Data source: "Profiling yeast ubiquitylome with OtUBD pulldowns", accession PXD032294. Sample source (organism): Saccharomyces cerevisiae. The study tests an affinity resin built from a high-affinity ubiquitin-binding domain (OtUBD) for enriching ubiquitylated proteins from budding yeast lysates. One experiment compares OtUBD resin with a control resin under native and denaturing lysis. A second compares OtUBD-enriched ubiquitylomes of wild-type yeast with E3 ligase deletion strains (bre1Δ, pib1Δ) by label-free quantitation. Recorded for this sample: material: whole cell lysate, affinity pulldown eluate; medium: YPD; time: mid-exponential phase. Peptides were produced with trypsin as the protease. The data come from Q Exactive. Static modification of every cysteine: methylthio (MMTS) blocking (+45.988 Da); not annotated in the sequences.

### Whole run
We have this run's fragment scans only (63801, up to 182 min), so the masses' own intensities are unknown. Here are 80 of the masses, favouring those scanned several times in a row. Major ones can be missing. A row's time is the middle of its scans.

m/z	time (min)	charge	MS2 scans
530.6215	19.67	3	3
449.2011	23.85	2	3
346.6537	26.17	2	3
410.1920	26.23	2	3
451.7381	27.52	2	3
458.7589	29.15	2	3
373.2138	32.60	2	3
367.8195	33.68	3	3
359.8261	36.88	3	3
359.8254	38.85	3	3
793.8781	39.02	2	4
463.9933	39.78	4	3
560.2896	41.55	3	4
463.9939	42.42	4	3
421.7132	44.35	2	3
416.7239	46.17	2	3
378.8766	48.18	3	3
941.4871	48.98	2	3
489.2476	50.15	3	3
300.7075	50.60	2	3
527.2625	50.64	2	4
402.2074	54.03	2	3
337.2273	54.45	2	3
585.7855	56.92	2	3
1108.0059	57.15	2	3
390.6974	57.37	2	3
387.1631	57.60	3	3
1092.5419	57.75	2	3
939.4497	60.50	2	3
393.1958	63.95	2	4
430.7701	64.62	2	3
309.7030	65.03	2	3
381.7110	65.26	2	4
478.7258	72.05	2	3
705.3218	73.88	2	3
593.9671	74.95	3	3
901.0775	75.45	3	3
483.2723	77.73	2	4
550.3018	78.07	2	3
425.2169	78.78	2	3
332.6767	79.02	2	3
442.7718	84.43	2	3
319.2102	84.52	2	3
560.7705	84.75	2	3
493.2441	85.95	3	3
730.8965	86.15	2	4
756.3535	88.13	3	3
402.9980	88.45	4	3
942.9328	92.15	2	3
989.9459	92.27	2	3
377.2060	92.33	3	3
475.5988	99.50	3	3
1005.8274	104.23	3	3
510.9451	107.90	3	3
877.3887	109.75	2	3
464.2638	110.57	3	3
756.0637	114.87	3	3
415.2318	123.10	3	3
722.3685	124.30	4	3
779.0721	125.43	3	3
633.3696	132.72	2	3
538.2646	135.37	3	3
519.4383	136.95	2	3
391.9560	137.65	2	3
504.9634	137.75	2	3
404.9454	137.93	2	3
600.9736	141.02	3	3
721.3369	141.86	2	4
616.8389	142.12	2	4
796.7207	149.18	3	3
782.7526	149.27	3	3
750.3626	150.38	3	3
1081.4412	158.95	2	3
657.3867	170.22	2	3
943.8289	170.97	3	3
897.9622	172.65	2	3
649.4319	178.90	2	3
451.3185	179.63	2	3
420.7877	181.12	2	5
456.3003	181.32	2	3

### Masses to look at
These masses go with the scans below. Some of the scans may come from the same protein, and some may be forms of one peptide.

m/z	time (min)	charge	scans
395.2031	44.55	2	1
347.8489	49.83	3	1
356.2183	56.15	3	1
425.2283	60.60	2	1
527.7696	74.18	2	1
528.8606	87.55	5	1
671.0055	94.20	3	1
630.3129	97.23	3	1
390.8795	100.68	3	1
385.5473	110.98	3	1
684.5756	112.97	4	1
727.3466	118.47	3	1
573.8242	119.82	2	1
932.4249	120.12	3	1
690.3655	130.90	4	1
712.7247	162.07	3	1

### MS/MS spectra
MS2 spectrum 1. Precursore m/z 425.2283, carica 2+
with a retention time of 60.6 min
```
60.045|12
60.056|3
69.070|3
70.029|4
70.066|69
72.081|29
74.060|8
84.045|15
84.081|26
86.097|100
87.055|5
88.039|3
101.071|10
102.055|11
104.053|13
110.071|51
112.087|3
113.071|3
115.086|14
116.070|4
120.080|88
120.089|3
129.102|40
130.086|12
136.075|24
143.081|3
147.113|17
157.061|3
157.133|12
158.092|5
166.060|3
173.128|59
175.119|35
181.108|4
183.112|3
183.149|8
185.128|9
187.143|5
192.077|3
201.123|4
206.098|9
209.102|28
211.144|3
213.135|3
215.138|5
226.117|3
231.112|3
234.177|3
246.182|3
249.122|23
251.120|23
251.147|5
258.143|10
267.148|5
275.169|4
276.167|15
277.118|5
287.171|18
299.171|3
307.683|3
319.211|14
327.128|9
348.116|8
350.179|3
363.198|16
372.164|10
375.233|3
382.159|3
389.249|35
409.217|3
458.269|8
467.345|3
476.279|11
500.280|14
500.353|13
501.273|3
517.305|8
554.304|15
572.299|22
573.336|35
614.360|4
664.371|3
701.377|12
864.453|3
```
Marked peaks: 60.045 imm. S, 70.066 imm. P, 74.060 imm. T, 84.045 imm. E-H2O, 86.097 imm. L/I, 102.055 imm. E, 112.087 imm. R-NH3, 120.080 imm. F, 158.092 y1-NH3, 175.119 y1, 249.122 a2, 276.167 y2, 277.118 b2, 287.171 y5++, 363.198 y3, 458.269 y4-H2O, 476.279 y4, 573.336 y5
Peptide candidates: {"FEPLSTR": "75%", "other": "25%"}

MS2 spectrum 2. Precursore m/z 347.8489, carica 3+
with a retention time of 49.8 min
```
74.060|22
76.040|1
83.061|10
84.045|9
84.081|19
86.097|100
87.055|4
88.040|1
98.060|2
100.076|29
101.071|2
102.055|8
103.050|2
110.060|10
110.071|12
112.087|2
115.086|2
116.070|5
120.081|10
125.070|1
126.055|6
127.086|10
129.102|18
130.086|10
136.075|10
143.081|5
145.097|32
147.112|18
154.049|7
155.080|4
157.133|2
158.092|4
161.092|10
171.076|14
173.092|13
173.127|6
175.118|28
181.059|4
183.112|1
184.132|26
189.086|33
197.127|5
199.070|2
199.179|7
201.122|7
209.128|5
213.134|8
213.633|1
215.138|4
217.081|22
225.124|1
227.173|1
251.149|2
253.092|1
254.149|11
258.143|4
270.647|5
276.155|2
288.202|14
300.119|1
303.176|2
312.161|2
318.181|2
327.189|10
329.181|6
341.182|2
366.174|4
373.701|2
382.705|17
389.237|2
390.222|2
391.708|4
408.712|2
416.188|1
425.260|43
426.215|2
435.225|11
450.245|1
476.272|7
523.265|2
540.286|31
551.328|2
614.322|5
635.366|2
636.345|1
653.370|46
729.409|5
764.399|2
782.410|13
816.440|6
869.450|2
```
Marked peaks: 74.060 imm. T, 84.045 imm. E-H2O, 86.097 imm. L/I, 88.040 imm. D, 102.055 imm. E, 110.071 imm. H, 112.087 imm. R-NH3, 145.097 a2, 155.080 b2-H2O, 158.092 y1-NH3, 161.092 internal TS-CO, 171.076 internal TS-H2O, 173.092 b2, 175.118 y1, 189.086 internal TS, 199.070 internal SE-H2O, 213.134 y3++, 217.081 internal SE, 251.149 internal HL, 253.092 internal DH, 270.647 y4++, 288.202 y2, 318.181 y5-H2O++, 327.189 y5++, 366.174 internal LDH, 382.705 y6-H2O++, 391.708 y6++, 425.260 y3, 426.215 y7-H2O++, 435.225 y7++, 523.265 y4-NH3, 540.286 y4, 635.366 y5-H2O, 636.345 y5-NH3, 653.370 y5, 764.399 y6-H2O, 782.410 y6, 869.450 y7
Peptide candidates: {"ATSELDHLR": "99%"}

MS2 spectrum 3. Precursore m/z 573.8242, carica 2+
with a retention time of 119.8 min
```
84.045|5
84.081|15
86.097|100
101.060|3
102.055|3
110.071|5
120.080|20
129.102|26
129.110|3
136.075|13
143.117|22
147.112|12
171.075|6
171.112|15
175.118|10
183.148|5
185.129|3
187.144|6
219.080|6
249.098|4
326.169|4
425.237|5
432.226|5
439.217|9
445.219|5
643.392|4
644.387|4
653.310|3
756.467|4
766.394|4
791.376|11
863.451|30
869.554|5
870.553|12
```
Marked peaks: 84.045 imm. E-H2O, 84.081 imm. K-NH3, 86.097 imm. L/I, 102.055 imm. E, 129.102 y1-H2O, 136.075 imm. Y, 143.117 a2, 147.112 y1, 171.112 b2, 326.169 internal PLD, 425.237 internal PLDV, 432.226 y7++, 439.217 y3, 653.310 y5, 766.394 y6, 863.451 y7
Peptide candidates: {"GIIPLDVYEK": "99%"}

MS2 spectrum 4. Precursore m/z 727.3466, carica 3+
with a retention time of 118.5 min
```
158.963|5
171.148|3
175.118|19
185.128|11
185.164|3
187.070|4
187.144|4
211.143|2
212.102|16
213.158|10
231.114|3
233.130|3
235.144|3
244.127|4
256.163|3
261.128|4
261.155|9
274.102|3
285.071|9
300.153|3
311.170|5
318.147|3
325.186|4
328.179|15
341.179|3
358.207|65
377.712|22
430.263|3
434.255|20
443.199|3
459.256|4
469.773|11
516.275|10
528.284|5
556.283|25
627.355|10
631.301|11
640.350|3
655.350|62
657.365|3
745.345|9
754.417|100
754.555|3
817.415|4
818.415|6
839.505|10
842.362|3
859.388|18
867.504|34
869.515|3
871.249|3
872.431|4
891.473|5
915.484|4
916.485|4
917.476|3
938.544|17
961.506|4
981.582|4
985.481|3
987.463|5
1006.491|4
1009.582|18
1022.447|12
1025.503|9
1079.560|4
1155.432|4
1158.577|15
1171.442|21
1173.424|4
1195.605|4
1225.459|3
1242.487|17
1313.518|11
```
Marked peaks: 185.128 internal LA, 185.164 internal IV-CO, 212.102 internal PN, 213.158 internal IV, 244.127 y2-NH3, 256.163 internal LAA, 261.155 y2, 274.102 internal DGT, 328.179 b6++, 341.179 y3-NH3, 358.207 y3, 377.712 b7++, 434.255 b8++, 443.199 b4, 459.256 y4, 469.773 b9++, 516.275 y5, 528.284 a5, 556.283 b5, 627.355 a6, 631.301 y6, 655.350 b6, 745.345 y7, 754.417 b7, 839.505 a8, 842.362 y8-NH3, 859.388 y8, 867.504 b8, 938.544 b9, 981.582 a10, 1009.582 b10, 1022.447 y9, 1158.577 b11, 1171.442 y10, 1225.459 y11-NH3, 1242.487 y11, 1313.518 y12
Peptide candidates: {"RGDNIVVLAACYNNDGTPNK": "99%"}

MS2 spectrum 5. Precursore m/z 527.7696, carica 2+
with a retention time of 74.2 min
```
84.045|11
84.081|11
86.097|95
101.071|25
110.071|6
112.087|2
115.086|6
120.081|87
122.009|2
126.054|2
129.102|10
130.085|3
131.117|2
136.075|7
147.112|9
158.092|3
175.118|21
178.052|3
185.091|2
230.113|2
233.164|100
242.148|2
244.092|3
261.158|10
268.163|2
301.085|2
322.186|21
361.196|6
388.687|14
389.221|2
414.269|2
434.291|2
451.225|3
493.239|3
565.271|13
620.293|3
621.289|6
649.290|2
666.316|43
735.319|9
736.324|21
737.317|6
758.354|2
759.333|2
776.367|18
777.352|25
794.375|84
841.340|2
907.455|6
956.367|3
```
Marked peaks: 84.045 imm. E-H2O, 86.097 imm. L/I, 101.071 imm. Q, 112.087 imm. R-NH3, 120.081 imm. F, 158.092 y1-NH3, 175.118 y1, 230.113 internal QT, 233.164 a2, 242.148 internal IQ, 244.092 internal NE, 261.158 b2, 322.186 y2, 388.687 y6-H2O++, 389.221 b3, 451.225 y3, 565.271 y4, 649.290 y5-NH3, 666.316 y5, 776.367 y6-H2O, 777.352 y6-NH3, 794.375 y6, 907.455 y7
Peptide candidates: {"FIQTNEFR": "99%"}

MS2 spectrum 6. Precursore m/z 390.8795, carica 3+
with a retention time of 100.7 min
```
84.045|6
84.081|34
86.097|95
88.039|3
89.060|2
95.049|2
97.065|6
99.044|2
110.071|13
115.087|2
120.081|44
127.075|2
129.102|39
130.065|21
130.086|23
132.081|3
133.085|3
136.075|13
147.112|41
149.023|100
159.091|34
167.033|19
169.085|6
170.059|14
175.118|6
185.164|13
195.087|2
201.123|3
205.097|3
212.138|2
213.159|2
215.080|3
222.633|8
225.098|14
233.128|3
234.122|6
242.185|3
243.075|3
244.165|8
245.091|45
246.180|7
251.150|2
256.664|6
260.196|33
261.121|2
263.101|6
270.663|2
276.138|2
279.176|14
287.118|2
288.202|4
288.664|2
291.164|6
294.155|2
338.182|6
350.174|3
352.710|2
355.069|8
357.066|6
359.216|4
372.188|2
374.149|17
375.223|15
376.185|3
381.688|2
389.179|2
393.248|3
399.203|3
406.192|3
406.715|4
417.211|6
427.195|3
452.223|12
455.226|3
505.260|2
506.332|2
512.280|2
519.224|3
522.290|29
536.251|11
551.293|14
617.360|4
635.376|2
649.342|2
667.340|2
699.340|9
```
Marked peaks: 84.081 imm. K-NH3, 86.097 imm. L/I, 88.039 imm. D, 120.081 imm. F, 129.102 y1-H2O, 130.086 y1-NH3, 136.075 imm. Y, 147.112 y1, 212.138 b2-CH4SO, 242.185 y2-H2O, 260.196 y2, 276.138 b2, 375.223 y3, 376.185 internal LFD, 505.260 y4-NH3, 519.224 b4-NH3, 522.290 y4, 536.251 b4, 617.360 y5-H2O, 635.376 y5, 649.342 b5
Peptide candidates: {"M(ox)KPYLFDLK": "99%"}

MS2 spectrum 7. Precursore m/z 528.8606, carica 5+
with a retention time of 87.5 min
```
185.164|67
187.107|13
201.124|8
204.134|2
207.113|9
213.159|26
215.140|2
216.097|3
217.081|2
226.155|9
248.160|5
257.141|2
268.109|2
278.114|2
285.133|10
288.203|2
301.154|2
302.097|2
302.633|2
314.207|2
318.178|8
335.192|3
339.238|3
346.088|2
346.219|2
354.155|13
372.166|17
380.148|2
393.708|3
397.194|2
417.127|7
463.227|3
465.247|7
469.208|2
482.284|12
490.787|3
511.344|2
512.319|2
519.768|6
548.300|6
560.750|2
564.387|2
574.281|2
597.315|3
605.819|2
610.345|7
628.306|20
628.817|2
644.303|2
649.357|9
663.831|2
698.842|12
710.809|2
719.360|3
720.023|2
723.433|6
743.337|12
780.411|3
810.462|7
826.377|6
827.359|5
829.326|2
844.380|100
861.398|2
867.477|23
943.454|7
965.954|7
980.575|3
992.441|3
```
Marked peaks: 201.124 b2, 248.160 y2, 335.192 y3, 393.708 y7++, 548.300 y5, 560.750 y11++, 644.303 y18+++, 649.357 y6, 710.809 y13++, 719.360 y20+++, 780.411 b14-H2O++, 965.954 y18++, 992.441 y9
Peptide candidates: {"ISFHPKPLKGDWNGAGCHTNVSTK": "90%"}

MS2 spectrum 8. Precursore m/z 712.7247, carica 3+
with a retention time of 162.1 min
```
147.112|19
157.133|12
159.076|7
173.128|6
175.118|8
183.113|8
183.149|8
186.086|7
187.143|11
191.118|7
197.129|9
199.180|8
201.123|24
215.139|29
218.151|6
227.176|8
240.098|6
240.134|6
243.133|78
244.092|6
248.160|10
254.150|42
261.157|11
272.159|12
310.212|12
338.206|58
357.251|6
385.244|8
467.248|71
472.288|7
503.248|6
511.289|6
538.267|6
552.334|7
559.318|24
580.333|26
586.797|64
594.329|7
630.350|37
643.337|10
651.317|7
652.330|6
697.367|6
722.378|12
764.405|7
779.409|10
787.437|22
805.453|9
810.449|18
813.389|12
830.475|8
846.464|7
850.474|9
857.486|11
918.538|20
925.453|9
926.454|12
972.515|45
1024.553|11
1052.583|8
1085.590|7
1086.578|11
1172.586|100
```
Marked peaks: 147.112 y1, 197.129 a2, 248.160 y2, 254.150 internal LSA-H2O, 272.159 internal LSA, 310.212 a3, 338.206 b3, 385.244 internal ILSA, 467.248 b4, 538.267 y9++, 552.334 a5, 580.333 b5, 586.797 y10++, 643.337 y11++, 722.378 y13++, 846.464 y7, 1172.586 y10
Peptide candidates: {"(pyro)-QILEILSALPNDQKENVTK": "99%"}

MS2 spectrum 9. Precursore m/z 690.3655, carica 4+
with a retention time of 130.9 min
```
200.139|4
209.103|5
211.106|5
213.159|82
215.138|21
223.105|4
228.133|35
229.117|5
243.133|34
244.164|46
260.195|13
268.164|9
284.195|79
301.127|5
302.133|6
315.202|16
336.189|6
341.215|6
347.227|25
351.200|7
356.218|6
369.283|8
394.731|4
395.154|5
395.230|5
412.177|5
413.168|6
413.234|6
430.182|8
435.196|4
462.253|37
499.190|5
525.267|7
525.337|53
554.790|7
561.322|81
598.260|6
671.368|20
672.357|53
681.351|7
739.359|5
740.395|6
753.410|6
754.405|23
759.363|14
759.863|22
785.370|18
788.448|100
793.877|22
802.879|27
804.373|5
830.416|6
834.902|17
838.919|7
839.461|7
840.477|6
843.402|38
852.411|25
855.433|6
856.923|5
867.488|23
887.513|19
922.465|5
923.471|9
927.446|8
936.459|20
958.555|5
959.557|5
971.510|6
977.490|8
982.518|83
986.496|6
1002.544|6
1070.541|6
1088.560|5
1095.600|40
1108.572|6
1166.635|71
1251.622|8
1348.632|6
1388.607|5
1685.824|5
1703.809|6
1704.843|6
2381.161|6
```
Marked peaks: 200.139 internal VQ-CO, 215.138 a2, 228.133 internal VQ, 243.133 b2, 260.195 y2, 268.164 internal VPA, 301.127 internal YH, 302.133 internal VDS, 336.189 y6-H2O++, 347.227 y3, 356.218 b3, 394.731 y7++, 462.253 y4, 561.322 y5, 671.368 y6-H2O, 672.357 y6-NH3, 754.405 y14++, 759.363 b12++, 759.863 b12++ 13C, 788.448 y7, 793.877 b13-H2O++, 802.879 b13++, 843.402 b14-H2O++, 852.411 b14++, 887.513 y8, 927.446 b16-H2O++, 936.459 b16++, 958.555 y9, 959.557 y9 13C, 977.490 b17-NH3++, 1070.541 b9-H2O, 1088.560 b9, 1251.622 b10, 1685.824 b14-H2O, 1703.809 b14
Peptide candidates: {"ELIKDNDFIYHESVPAVVQVDSIK": "99%"}

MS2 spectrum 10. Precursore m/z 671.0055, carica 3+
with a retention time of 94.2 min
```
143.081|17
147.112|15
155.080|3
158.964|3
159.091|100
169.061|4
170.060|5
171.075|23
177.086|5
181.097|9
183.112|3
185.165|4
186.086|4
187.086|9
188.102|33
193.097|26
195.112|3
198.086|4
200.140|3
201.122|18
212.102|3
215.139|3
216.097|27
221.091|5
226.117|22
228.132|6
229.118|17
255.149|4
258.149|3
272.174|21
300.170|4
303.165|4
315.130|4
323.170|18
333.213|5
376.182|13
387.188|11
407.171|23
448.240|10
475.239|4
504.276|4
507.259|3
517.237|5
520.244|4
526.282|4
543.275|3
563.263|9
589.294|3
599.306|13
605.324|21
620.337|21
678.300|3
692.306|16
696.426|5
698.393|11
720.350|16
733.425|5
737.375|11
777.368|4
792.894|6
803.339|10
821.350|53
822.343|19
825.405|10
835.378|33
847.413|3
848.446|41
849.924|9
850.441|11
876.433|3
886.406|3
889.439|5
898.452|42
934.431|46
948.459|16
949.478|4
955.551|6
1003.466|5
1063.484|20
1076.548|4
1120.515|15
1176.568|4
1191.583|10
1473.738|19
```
Marked peaks: 147.112 y1, 188.102 a2, 198.086 b2-H2O, 216.097 b2, 303.165 y5++, 323.170 internal PPQ, 376.182 y3, 504.276 y4, 526.282 internal PSLLD, 599.306 y16+++, 605.324 y5, 620.337 internal PPQPSL, 720.350 y6, 737.375 y13++, 792.894 y14-NH3++, 835.378 y7, 849.924 y15++, 898.452 y16++, 948.459 y8, 1063.484 y9, 1176.568 y10, 1473.738 y13
Peptide candidates: {"NTPPQPSLLDIDDTKNDK": "99%"}

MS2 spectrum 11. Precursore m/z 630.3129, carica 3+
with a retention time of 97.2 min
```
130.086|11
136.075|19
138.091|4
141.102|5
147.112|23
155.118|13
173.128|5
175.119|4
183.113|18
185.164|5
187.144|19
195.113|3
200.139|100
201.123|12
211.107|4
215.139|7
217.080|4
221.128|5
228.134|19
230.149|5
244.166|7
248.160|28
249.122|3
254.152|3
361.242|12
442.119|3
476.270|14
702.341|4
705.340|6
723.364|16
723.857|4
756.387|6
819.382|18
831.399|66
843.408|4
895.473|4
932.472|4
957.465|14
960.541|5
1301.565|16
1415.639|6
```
Marked peaks: 130.086 y1-NH3, 147.112 y1, 173.128 internal LS-CO, 183.113 internal LS-H2O, 187.144 internal IT-CO, 200.139 a2, 201.123 internal LS, 211.107 b2-NH3, 215.139 internal IT, 217.080 internal SE, 228.134 b2, 230.149 y2-H2O, 248.160 y2, 361.242 y3, 476.270 y4, 705.340 y6, 723.364 y12++, 819.382 y7, 831.399 y14++, 932.472 y8, 957.465 b8
Peptide candidates: {"NLSELRDEINNDDITK": "99%"}

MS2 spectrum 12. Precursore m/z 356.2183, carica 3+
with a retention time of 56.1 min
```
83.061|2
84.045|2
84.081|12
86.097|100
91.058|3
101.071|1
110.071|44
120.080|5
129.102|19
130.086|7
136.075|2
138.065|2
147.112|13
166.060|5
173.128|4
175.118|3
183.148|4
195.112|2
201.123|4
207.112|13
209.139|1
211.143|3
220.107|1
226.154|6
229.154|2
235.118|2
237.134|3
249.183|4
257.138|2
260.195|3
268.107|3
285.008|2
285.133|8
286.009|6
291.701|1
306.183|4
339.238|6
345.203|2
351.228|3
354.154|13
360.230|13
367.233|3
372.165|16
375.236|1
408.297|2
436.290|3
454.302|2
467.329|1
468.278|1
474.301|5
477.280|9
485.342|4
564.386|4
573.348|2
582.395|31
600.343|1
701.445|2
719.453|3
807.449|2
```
Marked peaks: 84.081 imm. K-NH3, 86.097 imm. L/I, 110.071 imm. H, 120.080 imm. F, 129.102 y1-H2O, 130.086 y1-NH3, 147.112 y1, 173.128 a2, 183.148 internal PL-CO, 201.123 b2, 211.143 internal PL, 226.154 internal PK, 235.118 internal HP, 257.138 internal FH-CO, 260.195 y2, 285.133 internal FH, 291.701 y5++, 339.238 y3-H2O, 354.154 internal SFH-H2O, 360.230 y6++, 372.165 internal SFH, 436.290 internal PKPL, 467.329 y4-H2O, 468.278 y8-H2O++, 477.280 y8++, 485.342 y4, 582.395 y5, 719.453 y6, 807.449 b7
Peptide candidates: {"ISFHPKPLK": "99%"}

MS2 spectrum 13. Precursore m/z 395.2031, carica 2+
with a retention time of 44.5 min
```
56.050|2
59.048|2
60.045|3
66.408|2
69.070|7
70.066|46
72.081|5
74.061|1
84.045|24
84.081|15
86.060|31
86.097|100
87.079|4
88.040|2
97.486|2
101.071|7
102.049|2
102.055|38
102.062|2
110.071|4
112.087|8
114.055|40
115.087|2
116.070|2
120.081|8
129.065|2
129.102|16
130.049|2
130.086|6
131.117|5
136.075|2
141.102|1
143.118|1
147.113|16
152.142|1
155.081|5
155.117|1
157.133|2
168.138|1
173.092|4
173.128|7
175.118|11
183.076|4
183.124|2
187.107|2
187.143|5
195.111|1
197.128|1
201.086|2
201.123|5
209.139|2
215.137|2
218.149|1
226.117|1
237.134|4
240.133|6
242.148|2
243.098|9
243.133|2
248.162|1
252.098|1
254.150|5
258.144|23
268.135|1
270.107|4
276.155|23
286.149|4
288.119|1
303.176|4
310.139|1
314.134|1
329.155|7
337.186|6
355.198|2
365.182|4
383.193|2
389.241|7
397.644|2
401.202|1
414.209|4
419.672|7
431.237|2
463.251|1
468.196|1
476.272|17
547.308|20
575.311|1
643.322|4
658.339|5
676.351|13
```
Marked peaks: 60.045 imm. S, 84.045 imm. E-H2O, 84.081 imm. K-NH3, 86.060 a1, 86.097 imm. L/I, 102.055 imm. E, 114.055 b1, 129.102 y1-H2O, 130.086 y1-NH3, 147.113 y1, 173.092 internal EA-CO, 173.128 internal SI-CO, 183.076 internal EA-H2O, 201.086 internal EA, 201.123 internal SI, 215.137 internal IE-CO, 243.098 b2, 243.133 internal IE, 258.144 y2-H2O, 270.107 internal EAS-H2O, 276.155 y2, 288.119 internal EAS, 314.134 b3, 389.241 y3, 401.202 internal EASI, 476.272 y4, 547.308 y5, 658.339 y6-H2O, 676.351 y6
Peptide candidates: {"(ac)-AEASIEK": "99%"}

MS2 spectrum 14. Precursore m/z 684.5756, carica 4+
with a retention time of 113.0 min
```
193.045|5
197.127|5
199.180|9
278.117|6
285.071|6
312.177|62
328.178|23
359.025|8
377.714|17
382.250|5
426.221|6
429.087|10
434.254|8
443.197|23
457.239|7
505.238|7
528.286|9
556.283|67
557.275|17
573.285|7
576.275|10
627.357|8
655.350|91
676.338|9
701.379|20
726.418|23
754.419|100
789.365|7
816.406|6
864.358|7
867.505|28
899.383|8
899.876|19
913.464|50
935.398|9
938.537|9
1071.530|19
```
Relative to scan 4, the neutral mass is about 555.26 Da heavier. The peaks in common include that scan's b5, b6, b6++, b7, b7++, b8, b8++ and b9. Shifted by that mass: scan 4's y2 to 816.406 (y6 here), y3 to 913.464 (y7 here), y5 to 1071.530 (y9 here).
Marked peaks: 312.177 y2, 328.178 b6++, 377.714 b7++, 426.221 y3, 434.254 b8++, 443.197 b4, 457.239 y7++, 505.238 internal N(deam)KFN, 528.286 a5, 556.283 b5, 573.285 y4, 627.357 a6, 655.350 b6, 701.379 y5, 754.419 b7, 789.365 y13++, 816.406 y6, 867.505 b8, 899.383 y15++, 913.464 y7, 938.537 b9, 1071.530 y9
Peptide candidates: {"RGDNIVVLAACYNNDGTPN(deam)KFNHR": "95%"}

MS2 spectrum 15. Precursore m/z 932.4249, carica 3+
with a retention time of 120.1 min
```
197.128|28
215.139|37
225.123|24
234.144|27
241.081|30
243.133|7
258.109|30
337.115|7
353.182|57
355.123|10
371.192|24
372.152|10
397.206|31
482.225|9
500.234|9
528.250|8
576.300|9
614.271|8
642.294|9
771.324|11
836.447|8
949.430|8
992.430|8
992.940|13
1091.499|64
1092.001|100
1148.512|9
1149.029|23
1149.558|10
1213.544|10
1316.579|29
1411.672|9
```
Marked peaks: 215.139 a2, 225.123 b2-H2O, 234.144 y2, 243.133 b2, 258.109 internal QE, 353.182 b3-H2O, 371.192 b3, 372.152 internal QEN, 397.206 y3, 482.225 b4-H2O, 500.234 b4, 528.250 y4, 614.271 b5, 642.294 y5, 771.324 y6, 1091.499 y18++, 1092.001 y18++ 13C, 1148.512 y19++, 1316.579 y11
Peptide candidates: {"ELQENPTSFYNRPSVFDENMYSK": "99%"}

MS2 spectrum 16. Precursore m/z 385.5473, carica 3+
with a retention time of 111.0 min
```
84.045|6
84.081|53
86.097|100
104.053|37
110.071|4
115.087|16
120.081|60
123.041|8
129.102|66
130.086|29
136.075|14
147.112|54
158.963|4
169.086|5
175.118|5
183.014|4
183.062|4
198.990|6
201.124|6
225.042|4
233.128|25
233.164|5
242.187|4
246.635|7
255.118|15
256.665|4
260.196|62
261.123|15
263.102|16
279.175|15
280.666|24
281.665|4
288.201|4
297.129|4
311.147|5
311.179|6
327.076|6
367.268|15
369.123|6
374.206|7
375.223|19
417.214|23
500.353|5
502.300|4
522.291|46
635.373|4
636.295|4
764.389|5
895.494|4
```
Relative to scan 6, the neutral mass is about 16.00 Da lighter. Recurring here: that scan's y1, y2, y3, y4 and y5.
Marked peaks: 84.081 imm. K-NH3, 86.097 imm. L/I, 104.053 imm. M, 120.081 imm. F, 129.102 y1-H2O, 130.086 y1-NH3, 136.075 imm. Y, 147.112 y1, 233.128 internal PY-CO, 242.187 y2-H2O, 260.196 y2, 261.123 internal PY, 263.102 internal FD, 374.206 internal PYL, 375.223 y3, 502.300 internal KPYL, 522.291 y4, 635.373 y5, 895.494 y7
Peptide candidates: {"MKPYLFDLK": "99%"}

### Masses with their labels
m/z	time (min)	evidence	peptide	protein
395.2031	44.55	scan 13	(ac)-AEASIEK	GLN1
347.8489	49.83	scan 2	ATSELDHLR	BRO1
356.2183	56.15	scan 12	ISFHPKPLK	GLN1
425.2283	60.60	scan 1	FEPLSTR (uncertain)	BRO1, if the peptide is right
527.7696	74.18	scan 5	FIQTNEFR	BRO1
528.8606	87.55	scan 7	ISFHPKPLKGDWNGAGCHTNVSTK	GLN1
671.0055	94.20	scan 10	NTPPQPSLLDIDDTKNDK	BRO1
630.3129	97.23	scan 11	NLSELRDEINNDDITK	BRO1
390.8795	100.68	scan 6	M(ox)KPYLFDLK	BRO1
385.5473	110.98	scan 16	MKPYLFDLK	BRO1
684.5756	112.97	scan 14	RGDNIVVLAACYNNDGTPN(deam)KFNHR	GLN1
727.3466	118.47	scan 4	RGDNIVVLAACYNNDGTPNK	GLN1
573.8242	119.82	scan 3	GIIPLDVYEK	BRO1
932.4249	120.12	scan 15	ELQENPTSFYNRPSVFDENMYSK	BRO1
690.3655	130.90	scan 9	ELIKDNDFIYHESVPAVVQVDSIK	BRO1
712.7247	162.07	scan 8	(pyro)-QILEILSALPNDQKENVTK	BRO1

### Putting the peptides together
- Scans 2, 3, 5, 6, 8, 9, 10, 11, 15 and 16: 9 peptides of Vacuolar-sorting protein BRO1 (BRO1, P48582). These scans cover residues 1-9, 43-51, 311-334, 365-374, 446-453, 468-486, 531-548, 573-588 and 819-841 of its 844 residues. Scan 1 may belong here too.
- Scans 4, 7, 12, 13 and 14: 5 peptides of Glutamine synthetase (GLN1, P32288). These scans cover residues 2-8, 88-111 and 233-256 of its 370 residues.